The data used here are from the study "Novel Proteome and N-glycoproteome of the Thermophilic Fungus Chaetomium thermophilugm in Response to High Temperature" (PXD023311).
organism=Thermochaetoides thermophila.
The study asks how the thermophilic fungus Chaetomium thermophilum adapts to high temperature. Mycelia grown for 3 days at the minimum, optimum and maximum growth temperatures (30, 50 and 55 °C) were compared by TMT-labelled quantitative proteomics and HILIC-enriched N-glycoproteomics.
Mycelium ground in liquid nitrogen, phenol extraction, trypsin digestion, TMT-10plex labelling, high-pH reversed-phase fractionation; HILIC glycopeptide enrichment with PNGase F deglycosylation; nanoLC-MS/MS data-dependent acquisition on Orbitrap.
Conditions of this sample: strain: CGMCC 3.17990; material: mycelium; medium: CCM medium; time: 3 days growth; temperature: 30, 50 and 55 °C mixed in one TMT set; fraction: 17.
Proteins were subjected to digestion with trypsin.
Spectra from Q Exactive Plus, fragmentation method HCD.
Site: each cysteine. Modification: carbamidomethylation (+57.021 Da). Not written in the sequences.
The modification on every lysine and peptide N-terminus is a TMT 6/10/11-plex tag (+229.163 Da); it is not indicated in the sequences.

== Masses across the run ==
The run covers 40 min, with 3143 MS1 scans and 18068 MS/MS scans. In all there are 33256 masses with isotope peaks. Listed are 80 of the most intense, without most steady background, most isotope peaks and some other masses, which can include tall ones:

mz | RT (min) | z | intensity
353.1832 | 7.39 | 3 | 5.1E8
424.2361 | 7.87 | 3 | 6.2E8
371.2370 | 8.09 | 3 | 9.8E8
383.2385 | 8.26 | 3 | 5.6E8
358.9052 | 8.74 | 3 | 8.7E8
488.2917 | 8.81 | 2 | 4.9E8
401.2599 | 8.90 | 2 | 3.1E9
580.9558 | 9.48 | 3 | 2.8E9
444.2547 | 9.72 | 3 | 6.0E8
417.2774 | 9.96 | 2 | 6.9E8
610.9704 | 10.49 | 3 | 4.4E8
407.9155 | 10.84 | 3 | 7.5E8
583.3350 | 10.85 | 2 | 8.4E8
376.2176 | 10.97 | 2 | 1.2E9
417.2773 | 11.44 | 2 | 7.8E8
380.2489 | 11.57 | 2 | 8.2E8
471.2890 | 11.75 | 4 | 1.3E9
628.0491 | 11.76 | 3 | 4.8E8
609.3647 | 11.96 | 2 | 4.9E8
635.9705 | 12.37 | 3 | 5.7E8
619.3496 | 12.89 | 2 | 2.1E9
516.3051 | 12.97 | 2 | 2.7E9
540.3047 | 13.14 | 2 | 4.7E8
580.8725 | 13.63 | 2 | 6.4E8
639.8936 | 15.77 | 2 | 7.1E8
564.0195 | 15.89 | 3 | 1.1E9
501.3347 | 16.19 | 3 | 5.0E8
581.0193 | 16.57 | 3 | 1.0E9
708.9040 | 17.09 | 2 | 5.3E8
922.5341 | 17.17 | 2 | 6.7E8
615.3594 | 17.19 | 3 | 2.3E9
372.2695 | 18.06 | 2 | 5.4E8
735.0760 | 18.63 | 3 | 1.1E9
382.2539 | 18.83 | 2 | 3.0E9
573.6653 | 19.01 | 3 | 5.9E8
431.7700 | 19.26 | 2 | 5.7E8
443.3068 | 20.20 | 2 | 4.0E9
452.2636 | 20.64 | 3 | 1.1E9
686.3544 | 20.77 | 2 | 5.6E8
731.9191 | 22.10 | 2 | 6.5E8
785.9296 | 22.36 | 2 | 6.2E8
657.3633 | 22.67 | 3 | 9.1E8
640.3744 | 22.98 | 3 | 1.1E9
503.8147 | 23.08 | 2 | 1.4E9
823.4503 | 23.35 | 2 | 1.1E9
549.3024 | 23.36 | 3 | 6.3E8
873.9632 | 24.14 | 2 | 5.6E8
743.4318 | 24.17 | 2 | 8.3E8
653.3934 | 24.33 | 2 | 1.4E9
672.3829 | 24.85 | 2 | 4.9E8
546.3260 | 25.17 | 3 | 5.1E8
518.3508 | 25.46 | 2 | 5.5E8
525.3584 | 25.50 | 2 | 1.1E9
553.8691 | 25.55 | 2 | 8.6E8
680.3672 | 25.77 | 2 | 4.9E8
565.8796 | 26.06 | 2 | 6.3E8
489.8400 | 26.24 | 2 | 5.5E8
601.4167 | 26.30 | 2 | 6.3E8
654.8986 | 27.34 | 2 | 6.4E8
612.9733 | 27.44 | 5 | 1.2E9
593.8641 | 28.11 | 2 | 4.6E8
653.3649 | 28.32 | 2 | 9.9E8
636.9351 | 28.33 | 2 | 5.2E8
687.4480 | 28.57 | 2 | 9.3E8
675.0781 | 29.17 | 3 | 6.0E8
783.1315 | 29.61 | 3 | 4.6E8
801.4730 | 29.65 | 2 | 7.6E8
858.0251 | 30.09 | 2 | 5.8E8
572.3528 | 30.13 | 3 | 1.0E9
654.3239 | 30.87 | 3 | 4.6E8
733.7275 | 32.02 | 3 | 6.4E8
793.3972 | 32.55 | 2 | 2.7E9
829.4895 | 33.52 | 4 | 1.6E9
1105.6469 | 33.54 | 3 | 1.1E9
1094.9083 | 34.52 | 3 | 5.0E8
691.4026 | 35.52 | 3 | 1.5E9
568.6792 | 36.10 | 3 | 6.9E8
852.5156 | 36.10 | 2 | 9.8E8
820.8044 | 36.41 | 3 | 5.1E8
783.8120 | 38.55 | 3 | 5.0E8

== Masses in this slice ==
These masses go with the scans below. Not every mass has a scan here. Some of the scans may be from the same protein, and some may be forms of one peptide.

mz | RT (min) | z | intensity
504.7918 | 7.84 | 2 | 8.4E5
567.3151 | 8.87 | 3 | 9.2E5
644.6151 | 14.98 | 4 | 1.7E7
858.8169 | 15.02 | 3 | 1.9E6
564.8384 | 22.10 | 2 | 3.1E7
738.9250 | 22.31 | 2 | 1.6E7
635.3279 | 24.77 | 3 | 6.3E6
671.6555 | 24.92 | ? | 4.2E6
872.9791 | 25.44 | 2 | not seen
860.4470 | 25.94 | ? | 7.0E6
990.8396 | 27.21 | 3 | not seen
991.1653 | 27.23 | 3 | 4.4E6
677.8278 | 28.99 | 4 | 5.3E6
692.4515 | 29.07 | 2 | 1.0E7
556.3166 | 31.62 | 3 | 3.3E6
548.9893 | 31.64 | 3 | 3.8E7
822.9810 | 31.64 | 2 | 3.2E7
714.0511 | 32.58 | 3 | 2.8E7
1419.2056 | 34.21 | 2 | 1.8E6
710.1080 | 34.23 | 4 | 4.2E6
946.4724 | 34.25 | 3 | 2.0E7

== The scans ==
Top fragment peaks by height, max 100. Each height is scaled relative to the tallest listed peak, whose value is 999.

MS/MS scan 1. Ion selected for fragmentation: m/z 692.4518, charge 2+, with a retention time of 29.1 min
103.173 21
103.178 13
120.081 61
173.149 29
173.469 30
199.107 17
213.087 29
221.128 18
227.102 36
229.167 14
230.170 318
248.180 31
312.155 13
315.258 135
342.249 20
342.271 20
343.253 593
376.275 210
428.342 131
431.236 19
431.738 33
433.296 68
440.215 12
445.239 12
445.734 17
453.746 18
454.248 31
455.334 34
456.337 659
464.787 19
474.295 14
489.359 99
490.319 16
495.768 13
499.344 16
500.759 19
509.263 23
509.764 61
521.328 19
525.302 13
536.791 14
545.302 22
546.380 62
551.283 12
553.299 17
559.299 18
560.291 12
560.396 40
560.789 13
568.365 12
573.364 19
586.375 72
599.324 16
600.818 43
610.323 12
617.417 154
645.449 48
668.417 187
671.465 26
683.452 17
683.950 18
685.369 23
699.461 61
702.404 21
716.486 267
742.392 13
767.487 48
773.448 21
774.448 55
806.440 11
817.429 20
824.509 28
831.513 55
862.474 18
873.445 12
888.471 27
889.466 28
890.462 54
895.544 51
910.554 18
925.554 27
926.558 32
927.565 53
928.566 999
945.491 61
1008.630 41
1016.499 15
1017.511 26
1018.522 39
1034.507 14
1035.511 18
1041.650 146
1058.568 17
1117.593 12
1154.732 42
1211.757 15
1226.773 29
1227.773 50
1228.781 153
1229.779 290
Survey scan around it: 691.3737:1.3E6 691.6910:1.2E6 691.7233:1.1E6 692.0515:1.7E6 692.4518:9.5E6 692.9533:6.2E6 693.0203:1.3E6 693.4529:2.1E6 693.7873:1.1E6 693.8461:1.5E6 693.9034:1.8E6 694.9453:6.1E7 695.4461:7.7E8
Ion assignments: {"PD internal": 213.09, "tag ion": 230.17, "PDV internal": 312.16, "a(1)": 315.26, "b(1)": 343.25, "y(1)": 376.28, "a(2)": 428.34, "PDVGA internal": 440.22, "b(2)": 456.34, "y(7)^2": 464.79, "y(2)": 489.36, "y(8)^2": 521.33, "PDVGAL internal": 553.30, "y(3)": 560.40, "y(4)": 617.42, "b(4)": 668.42, "precursor-H2O^2": 683.45, "precursor-H2O^2+i": 683.95, "y(5)-NH3": 699.46, "y(5)": 716.49, "b(5)": 767.49, "b(6)": 824.51, "y(6)": 831.51, "b(7)": 895.54, "y(7)-H2O": 910.55, "y(7)": 928.57, "b(8)": 1008.63, "y(8)": 1041.65}
Hits:
- LIPDVGALK 99%
From: Fumarylacetoacetase-like C-terminal domain-containing protein (CTHT_0034080, G0S640, Chaetomium thermophilum)

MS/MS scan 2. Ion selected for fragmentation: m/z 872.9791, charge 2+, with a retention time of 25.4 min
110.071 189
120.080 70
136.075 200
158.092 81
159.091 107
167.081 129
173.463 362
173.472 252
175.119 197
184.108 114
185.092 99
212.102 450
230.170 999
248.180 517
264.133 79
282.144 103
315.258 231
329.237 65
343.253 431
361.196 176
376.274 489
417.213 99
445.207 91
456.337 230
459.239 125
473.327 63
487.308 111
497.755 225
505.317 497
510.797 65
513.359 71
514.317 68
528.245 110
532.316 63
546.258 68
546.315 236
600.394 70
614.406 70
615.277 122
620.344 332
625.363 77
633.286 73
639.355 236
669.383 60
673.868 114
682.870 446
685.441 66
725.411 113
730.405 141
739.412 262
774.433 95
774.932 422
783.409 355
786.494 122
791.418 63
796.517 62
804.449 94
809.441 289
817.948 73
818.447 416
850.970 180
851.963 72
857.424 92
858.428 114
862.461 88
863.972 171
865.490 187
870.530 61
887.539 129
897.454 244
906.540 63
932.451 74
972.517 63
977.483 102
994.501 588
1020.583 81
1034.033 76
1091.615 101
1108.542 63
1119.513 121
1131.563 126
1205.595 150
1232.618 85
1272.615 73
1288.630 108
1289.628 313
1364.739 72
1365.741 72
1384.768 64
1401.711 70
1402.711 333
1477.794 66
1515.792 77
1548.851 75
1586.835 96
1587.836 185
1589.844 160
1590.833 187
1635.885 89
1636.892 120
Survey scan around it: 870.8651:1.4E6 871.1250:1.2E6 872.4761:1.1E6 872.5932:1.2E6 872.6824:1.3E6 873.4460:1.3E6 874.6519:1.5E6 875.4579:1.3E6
Ion assignments: {"y(1)-NH3": 158.09, "immonium W": 159.09, "y(1)": 175.12, "tag ion": 230.17, "a(1)": 315.26, "b(1)": 343.25, "y(2)": 361.20, "b(2)": 456.34, "b(3)": 513.36, "b(4)": 614.41, "b(5)": 685.44, "b(6)": 786.49, "y(7)": 857.42, "y(7)+i": 858.43, "precursor-NH3^2": 863.97, "b(7)": 887.54, "y(12)": 1288.63, "y(12)+i": 1289.63, "y(13)": 1401.71, "y(13)+i": 1402.71}
Hits:
- ILGTATTPNGVEWR picked at isotope +1 85%
From: Trehalose-6-phosphate synthase (CTHT_0019220, G0S308, Chaetomium thermophilum)

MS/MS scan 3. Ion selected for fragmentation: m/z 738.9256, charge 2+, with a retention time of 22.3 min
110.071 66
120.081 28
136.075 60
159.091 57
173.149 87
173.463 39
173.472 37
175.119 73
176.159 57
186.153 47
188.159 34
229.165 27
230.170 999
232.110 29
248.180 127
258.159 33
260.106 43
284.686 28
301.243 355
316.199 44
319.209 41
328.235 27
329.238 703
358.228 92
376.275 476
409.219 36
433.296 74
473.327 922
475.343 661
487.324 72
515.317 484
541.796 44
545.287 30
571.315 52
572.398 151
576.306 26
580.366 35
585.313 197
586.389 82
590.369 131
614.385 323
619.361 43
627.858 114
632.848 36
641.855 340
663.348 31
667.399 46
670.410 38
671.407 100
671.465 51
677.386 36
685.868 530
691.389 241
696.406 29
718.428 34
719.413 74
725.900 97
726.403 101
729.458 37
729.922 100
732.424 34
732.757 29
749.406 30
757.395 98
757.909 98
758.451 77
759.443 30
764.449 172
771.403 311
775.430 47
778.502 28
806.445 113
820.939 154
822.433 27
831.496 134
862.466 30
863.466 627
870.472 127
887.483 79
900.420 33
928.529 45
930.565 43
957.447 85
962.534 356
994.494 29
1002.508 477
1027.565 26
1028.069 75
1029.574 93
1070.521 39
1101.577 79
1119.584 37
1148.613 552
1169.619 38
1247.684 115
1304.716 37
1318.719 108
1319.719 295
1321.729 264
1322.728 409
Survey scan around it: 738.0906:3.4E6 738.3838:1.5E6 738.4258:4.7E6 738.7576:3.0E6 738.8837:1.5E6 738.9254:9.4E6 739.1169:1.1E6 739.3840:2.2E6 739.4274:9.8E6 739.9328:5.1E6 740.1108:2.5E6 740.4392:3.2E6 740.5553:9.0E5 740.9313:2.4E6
Ion assignments: {"immonium W": 159.09, "tag ion": 230.17, "a(1)": 301.24, "b(1)": 329.24, "y(1)": 376.28, "y(2)": 475.34, "a(2)": 487.32, "b(2)": 515.32, "a(3)": 586.39, "y(3)": 590.37, "b(3)": 614.39, "b(4)": 671.41, "y(4)": 719.41, "precursor-H2O^2": 729.92, "y(5)": 806.45, "y(6)": 863.47, "b(6)": 887.48, "y(7)": 962.53, "b(7)": 1002.51, "b(8)": 1101.58, "y(8)": 1148.61}
Hits:
- VWVGSEDVK 99%
From: Ribosomal RNA-processing protein 40 (CTHT_0008000, G0RZX8, Chaetomium thermophilum)

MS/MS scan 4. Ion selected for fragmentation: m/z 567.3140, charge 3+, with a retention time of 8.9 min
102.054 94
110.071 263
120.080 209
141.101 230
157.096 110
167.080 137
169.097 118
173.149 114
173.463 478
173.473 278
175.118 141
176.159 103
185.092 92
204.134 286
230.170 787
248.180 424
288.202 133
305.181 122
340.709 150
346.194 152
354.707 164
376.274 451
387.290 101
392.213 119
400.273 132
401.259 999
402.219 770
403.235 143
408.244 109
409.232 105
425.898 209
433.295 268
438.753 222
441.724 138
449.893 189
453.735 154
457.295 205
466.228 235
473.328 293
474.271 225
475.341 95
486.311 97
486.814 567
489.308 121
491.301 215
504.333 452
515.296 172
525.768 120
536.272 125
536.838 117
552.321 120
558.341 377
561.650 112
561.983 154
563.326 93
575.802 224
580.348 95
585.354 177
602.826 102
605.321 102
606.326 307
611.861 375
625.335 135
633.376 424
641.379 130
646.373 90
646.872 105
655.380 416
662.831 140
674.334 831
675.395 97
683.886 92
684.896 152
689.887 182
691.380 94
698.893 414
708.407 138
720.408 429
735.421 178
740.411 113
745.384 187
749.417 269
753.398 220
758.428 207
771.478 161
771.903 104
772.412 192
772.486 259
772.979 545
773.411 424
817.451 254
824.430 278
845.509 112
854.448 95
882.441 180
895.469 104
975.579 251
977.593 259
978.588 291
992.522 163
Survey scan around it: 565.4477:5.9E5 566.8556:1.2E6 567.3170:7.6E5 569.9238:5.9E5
Ion assignments: {"immonium H": 110.07, "immonium F": 120.08, "tag ion": 230.17, "b(4)-NH3^2": 346.19, "b(4)^2": 354.71, "y(1)": 376.27, "b(5)^2": 403.24, "b(6)^2": 438.75, "b(7)^2": 474.27, "y(2)": 491.30, "b(3)-NH3": 563.33, "b(3)": 580.35, "b(9)^2": 605.32, "y(3)": 606.33, "b(10)^2": 662.83, "b(4)-NH3": 691.38, "b(4)": 708.41, "y(4)": 753.40, "y(5)": 824.43, "y(6)": 895.47, "y(7)": 992.52}
Hits:
- RGHQPAAFDDK 99%
From: Putative ATP-binding cassette (ABC) transporter protein (CTHT_0046530, G0S9N5, Chaetomium thermophilum)

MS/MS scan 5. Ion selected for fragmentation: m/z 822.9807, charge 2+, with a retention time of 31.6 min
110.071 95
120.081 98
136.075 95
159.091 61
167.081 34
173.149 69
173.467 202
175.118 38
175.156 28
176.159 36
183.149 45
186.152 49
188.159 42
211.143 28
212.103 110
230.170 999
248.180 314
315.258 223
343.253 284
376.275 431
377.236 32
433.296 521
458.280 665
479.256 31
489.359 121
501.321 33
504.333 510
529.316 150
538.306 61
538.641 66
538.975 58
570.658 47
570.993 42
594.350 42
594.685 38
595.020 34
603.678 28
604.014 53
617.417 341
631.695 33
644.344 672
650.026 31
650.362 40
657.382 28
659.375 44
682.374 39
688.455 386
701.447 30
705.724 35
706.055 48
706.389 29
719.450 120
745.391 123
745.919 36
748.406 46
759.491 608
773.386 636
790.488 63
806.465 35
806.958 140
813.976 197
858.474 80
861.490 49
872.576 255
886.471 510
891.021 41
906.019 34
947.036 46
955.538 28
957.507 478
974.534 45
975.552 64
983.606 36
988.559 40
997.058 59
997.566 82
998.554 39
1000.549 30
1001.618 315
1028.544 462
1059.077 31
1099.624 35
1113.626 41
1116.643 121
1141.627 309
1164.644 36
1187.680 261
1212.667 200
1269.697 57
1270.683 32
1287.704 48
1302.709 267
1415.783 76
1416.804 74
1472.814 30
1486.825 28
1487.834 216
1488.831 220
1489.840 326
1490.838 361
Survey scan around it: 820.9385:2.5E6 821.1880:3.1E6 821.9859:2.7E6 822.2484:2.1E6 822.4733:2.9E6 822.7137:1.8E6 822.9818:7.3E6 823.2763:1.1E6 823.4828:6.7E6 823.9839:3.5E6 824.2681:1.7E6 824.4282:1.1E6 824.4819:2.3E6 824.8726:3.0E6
Ion assignments: {"tag ion": 230.17, "a(1)": 315.26, "b(1)": 343.25, "y(1)": 376.28, "y(2)": 433.30, "b(2)": 458.28, "y(3)": 504.33, "b(3)": 529.32, "y(10)^2": 594.35, "y(4)": 617.42, "b(4)": 644.34, "y(5)": 688.46, "a(5)": 745.39, "y(6)": 759.49, "b(5)": 773.39, "precursor-H2O^2": 813.98, "a(6)": 858.47, "y(7)": 872.58, "b(6)": 886.47, "b(7)": 957.51, "y(8)-H2O": 983.61, "a(8)": 1000.55, "y(8)": 1001.62, "b(8)": 1028.54, "y(9)-NH3": 1099.62, "a(9)": 1113.63, "y(9)": 1116.64, "b(9)": 1141.63, "y(10)": 1187.68, "b(10)": 1212.67, "b(11)": 1269.70, "y(11)": 1302.71}
Hits:
- IDADEIAALAGK 99%
From: Putative ribosome associated protein (CTHT_0006310, G0RYD6, Chaetomium thermophilum)

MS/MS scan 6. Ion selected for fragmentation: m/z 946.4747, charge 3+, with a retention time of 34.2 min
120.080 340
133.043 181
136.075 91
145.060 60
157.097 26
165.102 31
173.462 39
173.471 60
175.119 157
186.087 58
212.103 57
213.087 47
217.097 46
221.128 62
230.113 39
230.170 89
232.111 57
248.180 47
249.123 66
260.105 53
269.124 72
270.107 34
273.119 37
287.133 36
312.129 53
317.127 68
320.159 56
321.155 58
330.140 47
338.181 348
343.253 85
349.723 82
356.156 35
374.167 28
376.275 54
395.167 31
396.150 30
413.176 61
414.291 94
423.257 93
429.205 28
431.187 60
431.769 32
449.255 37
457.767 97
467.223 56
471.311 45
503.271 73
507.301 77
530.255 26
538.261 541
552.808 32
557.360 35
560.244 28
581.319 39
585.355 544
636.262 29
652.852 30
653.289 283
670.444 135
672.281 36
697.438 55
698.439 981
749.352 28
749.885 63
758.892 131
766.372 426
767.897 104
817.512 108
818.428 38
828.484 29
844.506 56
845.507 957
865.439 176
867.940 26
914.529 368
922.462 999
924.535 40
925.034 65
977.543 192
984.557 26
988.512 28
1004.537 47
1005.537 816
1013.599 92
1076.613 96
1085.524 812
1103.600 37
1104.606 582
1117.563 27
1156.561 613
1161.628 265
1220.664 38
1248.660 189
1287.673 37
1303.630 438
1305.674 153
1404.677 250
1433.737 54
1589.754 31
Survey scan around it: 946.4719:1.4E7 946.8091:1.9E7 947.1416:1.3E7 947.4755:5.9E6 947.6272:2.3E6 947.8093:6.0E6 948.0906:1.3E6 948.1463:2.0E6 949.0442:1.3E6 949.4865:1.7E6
Ion assignments: {"immonium F": 120.08, "immonium C(cam)": 133.04, "immonium Y": 136.08, "GS internal": 145.06, "VG internal": 157.10, "y(1)": 175.12, "GQ internal": 186.09, "QT-H2O internal": 212.10, "TF-CO internal": 221.13, "QT internal": 230.11, "tag ion": 230.17, "CV-CO internal": 232.11, "TF internal": 249.12, "CV internal": 260.11, "GQT-H2O internal": 269.12, "SGQ internal": 273.12, "GQT internal": 287.13, "CVG internal": 317.13, "TFA internal": 320.16, "y(2)-NH3": 321.16, "GSGQ internal": 330.14, "y(2)": 338.18, "b(1)": 343.25, "SGQT internal": 374.17, "b(2)": 414.29, "y(3)": 467.22, "b(3)": 471.31, "y(4)": 538.26, "a(4)": 557.36, "b(4)": 585.36, "y(5)-NH3": 636.26, "y(5)": 653.29, "a(5)": 670.44, "b(5)": 698.44, "y(6)-NH3": 749.35, "y(6)": 766.37, "a(6)": 817.51, "b(6)-NH3": 828.48, "b(6)": 845.51, "y(7)": 865.44, "y(8)": 922.46, "a(7)": 977.54, "b(7)-NH3": 988.51, "b(7)": 1005.54, "a(8)": 1076.61, "y(9)": 1085.52, "b(8)": 1104.61, "y(10)": 1156.56, "b(9)": 1161.63, "a(10)": 1220.66, "b(10)": 1248.66, "b(11)-H2O": 1287.67, "y(11)": 1303.63, "b(11)": 1305.67, "y(12)": 1404.68, "b(12)": 1433.74, "y(14)": 1589.75}
Hits:
- LAGNLFCVGSGQTFAYGVLDAEYR 99%
From: Proteasome subunit beta (CTHT_0059780, G0SEU9, Chaetomium thermophilum)

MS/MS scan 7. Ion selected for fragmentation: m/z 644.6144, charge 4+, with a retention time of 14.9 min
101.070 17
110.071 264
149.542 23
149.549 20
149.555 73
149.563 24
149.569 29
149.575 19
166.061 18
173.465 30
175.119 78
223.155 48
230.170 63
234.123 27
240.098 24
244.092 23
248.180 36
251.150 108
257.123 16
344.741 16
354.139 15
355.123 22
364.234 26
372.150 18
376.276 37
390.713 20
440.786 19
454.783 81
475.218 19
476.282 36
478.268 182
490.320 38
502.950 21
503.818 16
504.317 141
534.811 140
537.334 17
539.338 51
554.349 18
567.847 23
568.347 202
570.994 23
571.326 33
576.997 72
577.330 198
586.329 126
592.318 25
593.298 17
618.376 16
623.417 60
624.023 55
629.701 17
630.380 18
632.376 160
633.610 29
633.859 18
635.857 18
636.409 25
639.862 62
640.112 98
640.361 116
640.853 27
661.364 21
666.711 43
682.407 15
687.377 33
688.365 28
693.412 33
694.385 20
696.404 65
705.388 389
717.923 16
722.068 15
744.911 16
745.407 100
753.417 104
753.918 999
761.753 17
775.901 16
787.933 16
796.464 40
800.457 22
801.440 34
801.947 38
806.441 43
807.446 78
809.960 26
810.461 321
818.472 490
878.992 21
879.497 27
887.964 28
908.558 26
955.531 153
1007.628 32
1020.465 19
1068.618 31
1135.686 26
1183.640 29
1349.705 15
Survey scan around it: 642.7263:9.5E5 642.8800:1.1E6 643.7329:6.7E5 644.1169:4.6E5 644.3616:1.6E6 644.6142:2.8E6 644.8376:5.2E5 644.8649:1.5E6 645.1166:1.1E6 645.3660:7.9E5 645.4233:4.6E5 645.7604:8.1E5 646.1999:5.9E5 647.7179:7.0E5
Ion assignments: {"immonium Q": 101.07, "immonium H": 110.07, "y(1)": 175.12, "LH-CO internal": 223.16, "tag ion": 230.17, "QD internal": 244.09, "LH internal": 251.15, "QQ internal": 257.12, "b(2)^2": 344.74, "LHL internal": 364.23, "QQD internal": 372.15, "b(4)^2": 454.78, "y(4)": 476.28, "y(8)^2": 478.27, "b(5)^2": 504.32, "y(9)^2": 534.81, "b(6)^2": 568.35, "y(5)": 577.33, "b(11)^3": 586.33, "y(10)^2": 592.32, "b(12)^3": 624.02, "b(7)^2": 632.38, "precursor-H2O^4": 639.86, "precursor-NH3^4": 640.11, "precursor-NH3^4+i": 640.36, "b(13)^3": 666.71, "y(6)-H2O": 687.38, "y(6)-NH3": 688.37, "b(8)^2": 696.40, "y(6)": 705.39, "b(9)-H2O^2": 744.91, "b(9)-NH3^2": 745.41, "b(9)^2": 753.92, "y(13)-NH3^2": 775.90, "y(7)-H2O": 800.46, "y(7)-NH3": 801.44, "b(10)-NH3^2": 801.95, "b(10)^2": 810.46, "y(7)": 818.47, "b(11)^2": 878.99, "b(11)^2+i": 879.50, "b(4)": 908.56, "y(8)": 955.53, "b(5)": 1007.63, "y(9)": 1068.62, "b(6)": 1135.69, "y(10)": 1183.64}
Hits:
- KTGYVQQQDLHLQTTTVR picked at isotope +1 99%
From: Putative ATP-binding cassette (ABC) transporter protein (CTHT_0046530, G0S9N5, Chaetomium thermophilum)

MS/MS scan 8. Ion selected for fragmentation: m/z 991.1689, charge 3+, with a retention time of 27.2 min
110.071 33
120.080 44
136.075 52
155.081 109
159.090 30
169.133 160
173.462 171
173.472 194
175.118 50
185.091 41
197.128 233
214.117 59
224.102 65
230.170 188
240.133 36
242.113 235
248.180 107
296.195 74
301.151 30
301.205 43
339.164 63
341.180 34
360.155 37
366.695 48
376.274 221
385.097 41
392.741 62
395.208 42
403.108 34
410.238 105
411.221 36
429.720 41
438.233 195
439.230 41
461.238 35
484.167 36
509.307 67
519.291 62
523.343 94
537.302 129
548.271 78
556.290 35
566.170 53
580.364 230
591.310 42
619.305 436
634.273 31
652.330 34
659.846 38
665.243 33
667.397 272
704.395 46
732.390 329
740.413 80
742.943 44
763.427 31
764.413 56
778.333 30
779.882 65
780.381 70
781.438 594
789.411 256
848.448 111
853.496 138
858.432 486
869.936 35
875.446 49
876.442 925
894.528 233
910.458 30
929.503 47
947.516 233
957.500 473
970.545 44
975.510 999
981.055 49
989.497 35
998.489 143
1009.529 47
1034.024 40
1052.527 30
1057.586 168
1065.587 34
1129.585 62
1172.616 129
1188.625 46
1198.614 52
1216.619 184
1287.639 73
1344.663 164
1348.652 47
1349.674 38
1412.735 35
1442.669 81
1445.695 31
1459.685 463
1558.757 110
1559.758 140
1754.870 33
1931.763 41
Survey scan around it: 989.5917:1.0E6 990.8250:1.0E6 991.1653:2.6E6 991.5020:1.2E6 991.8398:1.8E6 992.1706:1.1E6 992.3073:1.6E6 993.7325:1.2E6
Ion assignments: {"immonium F": 120.08, "immonium Y": 136.08, "PG internal": 155.08, "VP-CO internal": 169.13, "SP internal": 185.09, "VP internal": 197.13, "PGS-H2O internal": 224.10, "tag ion": 230.17, "PGS internal": 242.11, "PVV internal": 296.20, "b(1)": 301.21, "PGSP internal": 339.16, "GSVP internal": 341.18, "y(1)": 376.27, "N[+0.9840]GDD internal": 403.11, "PVVN[+0.9840] internal": 411.22, "PGSPV internal": 438.23, "b(2)": 461.24, "y(2)": 523.34, "PGSPVV internal": 537.30, "b(3)": 548.27, "y(3)": 580.36, "a(4)": 591.31, "b(4)": 619.31, "y(4)": 667.40, "a(5)": 704.40, "b(5)": 732.39, "y(5)-H2O": 763.43, "y(5)-NH3": 764.41, "y(12)^2": 779.88, "y(12)^2+i": 780.38, "y(5)": 781.44, "b(6)": 789.41, "a(7)": 848.45, "b(7)-H2O": 858.43, "b(7)": 876.44, "y(6)": 894.53, "a(8)": 947.52, "b(8)-H2O": 957.50, "b(8)": 975.51, "y(17)-H2O^2": 989.50, "y(17)^2": 998.49, "y(7)": 1057.59, "b(10)": 1129.59, "y(8)": 1172.62, "a(11)": 1188.63, "b(11)-H2O": 1198.61, "b(11)": 1216.62, "y(9)": 1287.64, "y(10)": 1344.66, "b(13)": 1412.74, "y(11)-NH3": 1442.67, "y(11)": 1459.69, "y(12)": 1558.76, "y(12)+i": 1559.76, "y(14)": 1754.87}
Hits:
- ACSAIGSVPGSPVVN[+0.9840]GDDYINSGFK picked at isotope +1 90%
From: Putative ATP-binding cassette (ABC) transporter protein (CTHT_0046530, G0S9N5, Chaetomium thermophilum)

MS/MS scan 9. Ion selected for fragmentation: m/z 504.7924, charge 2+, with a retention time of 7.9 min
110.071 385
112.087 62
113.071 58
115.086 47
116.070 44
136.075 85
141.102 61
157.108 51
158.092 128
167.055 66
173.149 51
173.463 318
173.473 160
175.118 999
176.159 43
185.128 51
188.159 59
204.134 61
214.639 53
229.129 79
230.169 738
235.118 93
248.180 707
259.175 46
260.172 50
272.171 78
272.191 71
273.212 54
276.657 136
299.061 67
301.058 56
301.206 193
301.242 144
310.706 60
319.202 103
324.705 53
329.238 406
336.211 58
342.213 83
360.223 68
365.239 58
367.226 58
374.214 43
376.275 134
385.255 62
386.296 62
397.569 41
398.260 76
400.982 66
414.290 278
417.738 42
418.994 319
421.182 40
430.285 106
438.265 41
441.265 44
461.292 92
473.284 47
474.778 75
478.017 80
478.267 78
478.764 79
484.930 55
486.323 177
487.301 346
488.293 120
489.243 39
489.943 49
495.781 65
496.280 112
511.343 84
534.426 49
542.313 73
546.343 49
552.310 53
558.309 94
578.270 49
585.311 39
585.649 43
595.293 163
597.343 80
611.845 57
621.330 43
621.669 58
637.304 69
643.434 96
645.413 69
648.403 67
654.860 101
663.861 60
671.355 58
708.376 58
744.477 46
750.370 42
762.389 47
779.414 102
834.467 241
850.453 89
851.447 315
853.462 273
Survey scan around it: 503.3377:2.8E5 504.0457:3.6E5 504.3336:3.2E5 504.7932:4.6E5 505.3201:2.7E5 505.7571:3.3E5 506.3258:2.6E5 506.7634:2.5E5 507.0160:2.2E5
Ion assignments: {"immonium H": 110.07, "immonium R-NH3": 112.09, "y(1)-H2O": 157.11, "y(1)-NH3": 158.09, "y(1)": 175.12, "tag ion": 230.17, "a(1)": 273.21, "b(1)": 301.21, "b(4)^2": 324.71, "b(5)^2": 360.22, "a(2)": 386.30, "b(2)": 414.29, "b(6)^2": 417.74, "PHAD internal": 421.18, "precursor-H2O^2": 495.78, "precursor-NH3^2": 496.28, "b(3)": 511.34, "y(5)-NH3": 578.27, "y(5)": 595.29, "b(4)": 648.40, "y(6)": 708.38, "b(6)": 834.47}
Hits:
- ALPHADR 60%
From: Transcription factor domain-containing protein (CTHT_0031020, G0S479, Chaetomium thermophilum), if the peptide is right

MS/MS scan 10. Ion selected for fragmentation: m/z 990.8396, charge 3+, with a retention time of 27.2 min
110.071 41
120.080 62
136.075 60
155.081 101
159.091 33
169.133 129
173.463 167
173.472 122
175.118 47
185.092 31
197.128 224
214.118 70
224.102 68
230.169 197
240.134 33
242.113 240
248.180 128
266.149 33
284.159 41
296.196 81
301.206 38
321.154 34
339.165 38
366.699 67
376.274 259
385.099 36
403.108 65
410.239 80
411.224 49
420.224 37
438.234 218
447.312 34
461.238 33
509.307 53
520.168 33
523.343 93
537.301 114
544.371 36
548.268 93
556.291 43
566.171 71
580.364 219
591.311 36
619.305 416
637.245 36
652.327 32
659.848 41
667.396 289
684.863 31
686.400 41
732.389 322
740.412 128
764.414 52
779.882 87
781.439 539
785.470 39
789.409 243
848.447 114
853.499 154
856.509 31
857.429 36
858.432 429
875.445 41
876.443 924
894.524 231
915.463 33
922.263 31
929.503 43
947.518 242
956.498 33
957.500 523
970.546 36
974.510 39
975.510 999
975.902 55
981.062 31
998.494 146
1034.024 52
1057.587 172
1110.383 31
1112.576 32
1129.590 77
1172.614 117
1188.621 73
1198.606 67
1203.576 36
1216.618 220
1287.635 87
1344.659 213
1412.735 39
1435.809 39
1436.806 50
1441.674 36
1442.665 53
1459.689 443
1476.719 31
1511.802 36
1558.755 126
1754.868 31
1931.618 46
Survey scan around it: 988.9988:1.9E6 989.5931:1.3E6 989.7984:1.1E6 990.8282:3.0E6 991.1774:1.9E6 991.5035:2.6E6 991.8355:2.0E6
Ion assignments: {"immonium F": 120.08, "immonium Y": 136.08, "PG internal": 155.08, "VP-CO internal": 169.13, "SP internal": 185.09, "VP internal": 197.13, "PGS-H2O internal": 224.10, "tag ion": 230.17, "PGS internal": 242.11, "SVP-H2O internal": 266.15, "SVP internal": 284.16, "PVV internal": 296.20, "b(1)": 301.21, "PGSP internal": 339.17, "y(1)": 376.27, "N[+0.9840]GDD internal": 403.11, "PVVN[+0.9840] internal": 411.22, "PGSPV internal": 438.23, "b(2)": 461.24, "y(2)": 523.34, "PGSPVV internal": 537.30, "b(3)": 548.27, "y(3)": 580.36, "a(4)": 591.31, "b(4)": 619.31, "y(4)": 667.40, "b(5)": 732.39, "y(5)-NH3": 764.41, "y(12)^2": 779.88, "y(5)": 781.44, "b(6)": 789.41, "a(7)": 848.45, "b(7)-H2O": 858.43, "b(7)": 876.44, "y(6)": 894.52, "a(8)": 947.52, "b(8)-H2O": 957.50, "b(8)": 975.51, "y(17)^2": 998.49, "y(7)": 1057.59, "b(10)": 1129.59, "y(8)": 1172.61, "a(11)": 1188.62, "b(11)-H2O": 1198.61, "b(11)": 1216.62, "y(9)": 1287.64, "y(10)": 1344.66, "b(13)": 1412.74, "y(11)-H2O": 1441.67, "y(11)-NH3": 1442.67, "y(11)": 1459.69, "b(14)": 1511.80, "y(12)": 1558.76, "y(14)": 1754.87}
Hits:
- ACSAIGSVPGSPVVN[+0.9840]GDDYINSGFK 90%
From: Putative ATP-binding cassette (ABC) transporter protein (CTHT_0046530, G0S9N5, Chaetomium thermophilum)

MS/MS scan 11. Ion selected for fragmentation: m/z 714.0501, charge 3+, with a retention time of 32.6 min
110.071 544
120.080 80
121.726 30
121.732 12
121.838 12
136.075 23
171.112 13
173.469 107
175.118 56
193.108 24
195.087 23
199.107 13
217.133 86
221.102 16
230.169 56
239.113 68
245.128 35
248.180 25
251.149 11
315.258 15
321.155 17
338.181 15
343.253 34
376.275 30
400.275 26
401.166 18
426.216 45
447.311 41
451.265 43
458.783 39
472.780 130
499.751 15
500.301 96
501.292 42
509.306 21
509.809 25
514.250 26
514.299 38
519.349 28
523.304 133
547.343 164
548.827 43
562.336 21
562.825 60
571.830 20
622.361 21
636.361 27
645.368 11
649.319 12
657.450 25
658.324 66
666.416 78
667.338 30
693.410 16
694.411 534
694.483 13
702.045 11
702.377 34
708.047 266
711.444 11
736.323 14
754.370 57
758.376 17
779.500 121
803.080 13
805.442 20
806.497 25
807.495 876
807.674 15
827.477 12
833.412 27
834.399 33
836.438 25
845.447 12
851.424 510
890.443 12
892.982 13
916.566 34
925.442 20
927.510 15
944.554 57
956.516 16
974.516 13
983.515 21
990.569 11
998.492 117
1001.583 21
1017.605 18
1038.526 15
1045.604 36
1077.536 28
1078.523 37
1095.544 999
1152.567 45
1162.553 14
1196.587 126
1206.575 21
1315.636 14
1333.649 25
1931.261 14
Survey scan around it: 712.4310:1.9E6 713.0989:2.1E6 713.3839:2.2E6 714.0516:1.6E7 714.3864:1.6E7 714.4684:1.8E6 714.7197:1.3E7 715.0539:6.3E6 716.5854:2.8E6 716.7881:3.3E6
Ion assignments: {"immonium H": 110.07, "immonium F": 120.08, "immonium Y": 136.08, "TP-CO internal": 171.11, "y(1)": 175.12, "TP internal": 199.11, "PF-CO internal": 217.13, "HT-H2O internal": 221.10, "tag ion": 230.17, "HT internal": 239.11, "PF internal": 245.13, "LH internal": 251.15, "a(1)": 315.26, "y(2)-NH3": 321.16, "y(2)": 338.18, "b(1)": 343.25, "b(2)": 400.28, "PSSE internal": 401.17, "y(7)^2": 426.22, "y(3)": 451.27, "b(6)^2": 472.78, "y(8)^2": 499.75, "PSSEI internal": 514.25, "b(7)-H2O^2": 514.30, "a(3)": 519.35, "b(7)^2": 523.30, "b(3)": 547.34, "b(8)-H2O^2": 562.83, "b(8)^2": 571.83, "b(9)-H2O^2": 636.36, "b(9)^2": 645.37, "y(11)-H2O^2": 658.32, "a(4)": 666.42, "y(5)": 667.34, "b(4)": 694.41, "precursor-H2O^3": 708.05, "y(6)": 754.37, "a(5)": 779.50, "b(5)": 807.50, "y(7)-H2O": 833.41, "y(7)-NH3": 834.40, "b(13)-H2O^2": 836.44, "b(13)^2": 845.45, "y(7)": 851.42, "y(15)-H2O^2": 890.44, "b(14)-H2O^2": 892.98, "b(6)": 944.55, "b(15)-H2O^2": 974.52, "b(15)^2": 983.52, "y(8)": 998.49, "a(7)": 1017.61, "b(7)": 1045.60, "y(9)-H2O": 1077.54, "y(9)-NH3": 1078.52, "y(9)": 1095.54, "y(10)": 1196.59, "y(11)-H2O": 1315.64, "y(11)": 1333.65}
Hits:
- IGFFLHTPFPSSEIYR 99%
From: Trehalose-6-phosphate synthase (CTHT_0019220, G0S308, Chaetomium thermophilum)

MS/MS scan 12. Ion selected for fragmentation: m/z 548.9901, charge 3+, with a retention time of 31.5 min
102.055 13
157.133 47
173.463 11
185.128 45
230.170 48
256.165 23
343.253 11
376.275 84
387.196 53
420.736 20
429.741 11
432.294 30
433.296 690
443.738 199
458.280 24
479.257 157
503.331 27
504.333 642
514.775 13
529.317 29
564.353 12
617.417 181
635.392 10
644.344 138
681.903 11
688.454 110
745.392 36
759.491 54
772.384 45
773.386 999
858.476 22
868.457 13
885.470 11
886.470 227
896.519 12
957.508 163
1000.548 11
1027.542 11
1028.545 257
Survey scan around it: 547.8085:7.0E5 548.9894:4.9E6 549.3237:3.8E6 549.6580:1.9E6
Same neutral mass as scan 5, at another charge and at about the same time. The peaks in common include scan 5's b(7), b(8), y(1), y(2), y(3), y(4), y(5) and y(6).
Ion assignments: {"immonium E": 102.06, "IA-CO internal": 157.13, "IA internal": 185.13, "tag ion": 230.17, "IAA internal": 256.17, "b(1)": 343.25, "y(1)": 376.28, "y(2)": 433.30, "b(2)": 458.28, "y(3)": 504.33, "b(3)": 529.32, "y(4)": 617.42, "b(4)": 644.34, "y(5)": 688.45, "a(5)": 745.39, "y(6)": 759.49, "b(5)": 773.39, "a(6)": 858.48, "b(6)-H2O": 868.46, "b(6)": 886.47, "b(7)": 957.51, "a(8)": 1000.55, "b(8)": 1028.55}
Hits:
- IDADEIAALAGK 99%
From: Putative ribosome associated protein (CTHT_0006310, G0RYD6, Chaetomium thermophilum)

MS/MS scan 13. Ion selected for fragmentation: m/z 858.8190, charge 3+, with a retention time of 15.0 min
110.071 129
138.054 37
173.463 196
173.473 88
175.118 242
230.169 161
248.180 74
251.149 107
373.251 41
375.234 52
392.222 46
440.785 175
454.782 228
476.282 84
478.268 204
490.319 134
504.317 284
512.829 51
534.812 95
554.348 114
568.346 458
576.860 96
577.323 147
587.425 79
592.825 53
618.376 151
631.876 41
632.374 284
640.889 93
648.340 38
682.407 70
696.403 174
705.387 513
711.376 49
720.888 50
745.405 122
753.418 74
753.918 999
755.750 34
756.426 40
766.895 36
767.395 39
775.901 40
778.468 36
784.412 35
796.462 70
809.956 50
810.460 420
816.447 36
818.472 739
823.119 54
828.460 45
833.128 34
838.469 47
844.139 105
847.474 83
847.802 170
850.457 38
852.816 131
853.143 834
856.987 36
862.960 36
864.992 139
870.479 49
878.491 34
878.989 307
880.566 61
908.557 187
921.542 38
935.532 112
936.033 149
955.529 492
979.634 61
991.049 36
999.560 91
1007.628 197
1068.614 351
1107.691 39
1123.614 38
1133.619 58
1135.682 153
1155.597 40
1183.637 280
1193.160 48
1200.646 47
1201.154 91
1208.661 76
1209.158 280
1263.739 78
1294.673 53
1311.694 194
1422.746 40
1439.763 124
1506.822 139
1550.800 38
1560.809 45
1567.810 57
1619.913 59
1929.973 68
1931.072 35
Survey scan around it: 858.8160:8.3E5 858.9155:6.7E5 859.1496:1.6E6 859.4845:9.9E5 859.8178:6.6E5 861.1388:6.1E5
Ion assignments: {"immonium H": 110.07, "y(1)": 175.12, "tag ion": 230.17, "LH internal": 251.15, "b(3)^2": 373.25, "y(3)": 375.23, "b(4)^2": 454.78, "y(4)": 476.28, "y(8)^2": 478.27, "b(5)^2": 504.32, "y(9)^2": 534.81, "b(6)^2": 568.35, "y(5)": 577.32, "b(1)": 587.43, "b(7)^2": 632.37, "b(8)^2": 696.40, "y(6)": 705.39, "y(12)-H2O^2": 711.38, "b(9)-NH3^2": 745.41, "b(9)^2": 753.92, "y(13)-NH3^2": 775.90, "y(13)^2": 784.41, "b(10)^2": 810.46, "y(7)": 818.47, "precursor-H2O^3": 852.82, "precursor-NH3^3": 853.14, "b(11)-NH3^2": 870.48, "b(11)^2": 878.99, "a(4)": 880.57, "b(4)": 908.56, "b(12)^2": 935.53, "b(12)^2+i": 936.03, "y(8)": 955.53, "a(5)": 979.63, "b(13)-NH3^2": 991.05, "b(13)^2": 999.56, "b(5)": 1007.63, "y(9)": 1068.61, "a(6)": 1107.69, "b(6)": 1135.68, "y(10)": 1183.64, "b(7)": 1263.74, "y(11)-NH3": 1294.67, "y(11)": 1311.69, "y(12)": 1439.76, "b(9)": 1506.82, "y(13)-NH3": 1550.80, "y(13)": 1567.81, "b(10)": 1619.91}
Hits:
- KTGYVQQQDLHLQTTTVR 99%
From: Putative ATP-binding cassette (ABC) transporter protein (CTHT_0046530, G0S9N5, Chaetomium thermophilum)

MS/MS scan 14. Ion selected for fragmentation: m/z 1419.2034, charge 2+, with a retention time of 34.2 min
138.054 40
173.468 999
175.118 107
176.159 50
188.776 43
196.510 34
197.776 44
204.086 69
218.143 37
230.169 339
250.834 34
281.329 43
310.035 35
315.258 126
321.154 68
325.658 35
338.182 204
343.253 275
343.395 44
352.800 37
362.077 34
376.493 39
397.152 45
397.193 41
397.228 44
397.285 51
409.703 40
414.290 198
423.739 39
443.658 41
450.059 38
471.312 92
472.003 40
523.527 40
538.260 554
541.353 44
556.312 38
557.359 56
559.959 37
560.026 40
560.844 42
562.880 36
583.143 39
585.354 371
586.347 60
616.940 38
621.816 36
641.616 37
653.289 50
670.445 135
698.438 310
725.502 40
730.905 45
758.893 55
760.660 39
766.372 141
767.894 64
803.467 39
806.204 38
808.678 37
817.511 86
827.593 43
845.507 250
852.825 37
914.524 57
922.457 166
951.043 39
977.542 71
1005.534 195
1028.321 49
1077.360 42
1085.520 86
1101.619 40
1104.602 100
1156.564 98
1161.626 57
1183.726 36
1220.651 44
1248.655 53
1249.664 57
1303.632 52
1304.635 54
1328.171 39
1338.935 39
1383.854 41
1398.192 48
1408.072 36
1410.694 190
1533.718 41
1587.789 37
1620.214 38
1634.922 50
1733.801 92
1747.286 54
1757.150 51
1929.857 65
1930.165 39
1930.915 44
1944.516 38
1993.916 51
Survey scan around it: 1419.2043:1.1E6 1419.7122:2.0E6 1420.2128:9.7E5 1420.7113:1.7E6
The same neutral mass as scan 6, in a different charge state and at about the same time. The peaks in common include that scan's y(2), y(4), y(5), y(6), y(8), y(9), y(10) and y(11).
Ion assignments: {"y(1)": 175.12, "tag ion": 230.17, "a(1)": 315.26, "y(2)-NH3": 321.15, "y(2)": 338.18, "b(1)": 343.25, "b(2)": 414.29, "b(3)": 471.31, "y(4)": 538.26, "a(4)": 557.36, "b(4)": 585.35, "y(5)": 653.29, "a(5)": 670.45, "b(5)": 698.44, "y(6)": 766.37, "a(6)": 817.51, "b(6)": 845.51, "y(8)": 922.46, "a(7)": 977.54, "b(7)": 1005.53, "y(9)": 1085.52, "b(8)": 1104.60, "y(10)": 1156.56, "b(9)": 1161.63, "b(10)": 1248.66, "b(10)+i": 1249.66, "y(11)": 1303.63, "y(11)+i": 1304.64, "precursor-NH3^2": 1410.69, "y(16)": 1733.80}
Hits:
- LAGNLFCVGSGQTFAYGVLDAEYR 99%
From: Proteasome subunit beta (CTHT_0059780, G0SEU9, Chaetomium thermophilum)

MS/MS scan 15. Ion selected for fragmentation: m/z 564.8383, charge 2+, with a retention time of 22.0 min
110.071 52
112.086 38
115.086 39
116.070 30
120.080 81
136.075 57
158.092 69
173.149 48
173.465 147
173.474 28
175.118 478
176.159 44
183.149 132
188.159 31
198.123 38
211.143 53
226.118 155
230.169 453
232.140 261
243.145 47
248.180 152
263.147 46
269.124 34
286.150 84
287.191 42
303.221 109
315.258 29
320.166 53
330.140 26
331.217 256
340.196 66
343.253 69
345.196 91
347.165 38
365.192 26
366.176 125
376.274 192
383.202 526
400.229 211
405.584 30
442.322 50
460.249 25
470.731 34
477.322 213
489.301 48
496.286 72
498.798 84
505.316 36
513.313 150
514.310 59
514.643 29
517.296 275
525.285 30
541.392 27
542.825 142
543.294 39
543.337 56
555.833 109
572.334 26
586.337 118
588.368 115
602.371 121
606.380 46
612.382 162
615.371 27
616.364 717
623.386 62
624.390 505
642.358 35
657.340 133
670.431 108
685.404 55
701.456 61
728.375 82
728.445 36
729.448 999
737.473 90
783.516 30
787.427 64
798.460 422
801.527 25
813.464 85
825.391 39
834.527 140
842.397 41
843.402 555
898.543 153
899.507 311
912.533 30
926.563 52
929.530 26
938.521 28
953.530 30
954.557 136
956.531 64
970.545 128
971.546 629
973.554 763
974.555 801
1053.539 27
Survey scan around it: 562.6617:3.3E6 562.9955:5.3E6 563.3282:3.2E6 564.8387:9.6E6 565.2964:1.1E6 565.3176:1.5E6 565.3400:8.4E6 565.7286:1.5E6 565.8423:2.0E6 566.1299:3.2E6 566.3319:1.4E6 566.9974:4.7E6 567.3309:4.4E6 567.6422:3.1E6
Ion assignments: {"immonium R-NH3": 112.09, "y(1)-NH3": 158.09, "y(1)": 175.12, "tag ion": 230.17, "y(2)-NH3": 286.15, "a(1)": 303.22, "b(1)": 331.22, "y(3)-NH3": 383.20, "y(3)": 400.23, "a(2)": 489.30, "y(4)-NH3": 496.29, "y(4)": 513.31, "b(2)": 517.30, "precursor-H2O^2": 555.83, "a(3)": 588.37, "y(5)": 612.38, "b(3)": 616.36, "a(4)": 701.46, "b(4)": 729.45, "y(6)": 798.46, "a(6)": 926.56, "b(6)": 954.56}
Hits:
- TWVLPQR 98%
From: Uncharacterized protein (CTHT_0038060, G0S898, Chaetomium thermophilum)

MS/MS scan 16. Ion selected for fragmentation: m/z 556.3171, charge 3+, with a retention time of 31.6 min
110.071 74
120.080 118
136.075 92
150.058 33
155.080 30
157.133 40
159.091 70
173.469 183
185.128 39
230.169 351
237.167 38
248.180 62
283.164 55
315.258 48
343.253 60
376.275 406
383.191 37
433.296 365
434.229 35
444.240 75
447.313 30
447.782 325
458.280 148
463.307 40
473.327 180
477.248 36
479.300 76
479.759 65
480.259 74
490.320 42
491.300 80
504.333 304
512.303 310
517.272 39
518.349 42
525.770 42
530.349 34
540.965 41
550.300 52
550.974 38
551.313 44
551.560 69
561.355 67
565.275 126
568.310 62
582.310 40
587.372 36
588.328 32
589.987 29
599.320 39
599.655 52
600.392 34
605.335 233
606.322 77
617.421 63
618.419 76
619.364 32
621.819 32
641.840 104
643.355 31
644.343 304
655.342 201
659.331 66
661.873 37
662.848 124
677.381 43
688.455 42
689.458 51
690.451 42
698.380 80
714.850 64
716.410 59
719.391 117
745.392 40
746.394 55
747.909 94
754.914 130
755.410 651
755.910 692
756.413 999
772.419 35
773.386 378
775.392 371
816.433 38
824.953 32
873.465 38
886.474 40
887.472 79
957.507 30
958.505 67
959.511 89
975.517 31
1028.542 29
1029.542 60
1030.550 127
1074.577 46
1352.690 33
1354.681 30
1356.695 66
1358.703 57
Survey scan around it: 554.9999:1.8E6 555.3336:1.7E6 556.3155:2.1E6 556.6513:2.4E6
Ion assignments: none
Hits: not identified

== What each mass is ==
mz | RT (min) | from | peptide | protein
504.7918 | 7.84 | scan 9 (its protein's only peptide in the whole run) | ALPHADR (uncertain) | Transcription factor domain-containing protein (G0S479), if the peptide is right (rests on one peptide)
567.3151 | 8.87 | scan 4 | RGHQPAAFDDK | Putative ATP-binding cassette (ABC) transporter protein (G0S9N5)
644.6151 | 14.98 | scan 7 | KTGYVQQQDLHLQTTTVR picked at isotope +1 | Putative ATP-binding cassette (ABC) transporter protein (G0S9N5)
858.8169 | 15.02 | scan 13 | KTGYVQQQDLHLQTTTVR | Putative ATP-binding cassette (ABC) transporter protein (G0S9N5)
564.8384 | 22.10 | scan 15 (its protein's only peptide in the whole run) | TWVLPQR | Uncharacterized protein (G0S898) (rests on one peptide)
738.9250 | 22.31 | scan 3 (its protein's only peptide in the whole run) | VWVGSEDVK | Ribosomal RNA-processing protein 40 (G0RZX8) (rests on one peptide)
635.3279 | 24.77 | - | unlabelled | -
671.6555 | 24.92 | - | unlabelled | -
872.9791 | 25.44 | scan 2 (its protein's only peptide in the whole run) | ILGTATTPNGVEWR picked at isotope +1 | Trehalose-6-phosphate synthase (G0S308) (rests on one peptide)
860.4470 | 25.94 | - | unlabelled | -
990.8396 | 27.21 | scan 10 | ACSAIGSVPGSPVVN[+0.9840]GDDYINSGFK | Putative ATP-binding cassette (ABC) transporter protein (G0S9N5)
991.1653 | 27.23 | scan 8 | ACSAIGSVPGSPVVN[+0.9840]GDDYINSGFK picked at isotope +1 | Putative ATP-binding cassette (ABC) transporter protein (G0S9N5)
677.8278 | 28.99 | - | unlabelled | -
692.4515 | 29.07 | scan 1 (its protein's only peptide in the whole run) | LIPDVGALK | Fumarylacetoacetase-like C-terminal domain-containing protein (G0S640) (rests on one peptide)
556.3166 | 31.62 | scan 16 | unlabelled | -
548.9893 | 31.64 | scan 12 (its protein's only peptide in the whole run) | IDADEIAALAGK | Putative ribosome associated protein (G0RYD6) (rests on one peptide)
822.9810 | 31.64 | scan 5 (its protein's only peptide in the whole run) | IDADEIAALAGK | Putative ribosome associated protein (G0RYD6) (rests on one peptide)
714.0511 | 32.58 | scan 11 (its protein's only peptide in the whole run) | IGFFLHTPFPSSEIYR | Trehalose-6-phosphate synthase (G0S308) (rests on one peptide)
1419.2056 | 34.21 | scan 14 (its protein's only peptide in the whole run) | LAGNLFCVGSGQTFAYGVLDAEYR | Proteasome subunit beta (G0SEU9) (rests on one peptide)
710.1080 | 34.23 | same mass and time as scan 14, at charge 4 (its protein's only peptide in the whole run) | LAGNLFCVGSGQTFAYGVLDAEYR | Proteasome subunit beta (G0SEU9) (rests on one peptide)
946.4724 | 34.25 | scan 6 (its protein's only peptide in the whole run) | LAGNLFCVGSGQTFAYGVLDAEYR | Proteasome subunit beta (G0SEU9) (rests on one peptide)

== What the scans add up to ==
- Scans 2 and 11: 2 peptides of Trehalose-6-phosphate synthase (CTHT_0019220, G0S308, Chaetomium thermophilum). These scans cover residues 175-190 and 226-239 of its 546 residues.
- Scans 4, 7, 8, 10 and 13: 3 peptides of Putative ATP-binding cassette (ABC) transporter protein (CTHT_0046530, G0S9N5, Chaetomium thermophilum). These scans cover residues 780-804, 849-859 and 983-1000 of its 1552 residues.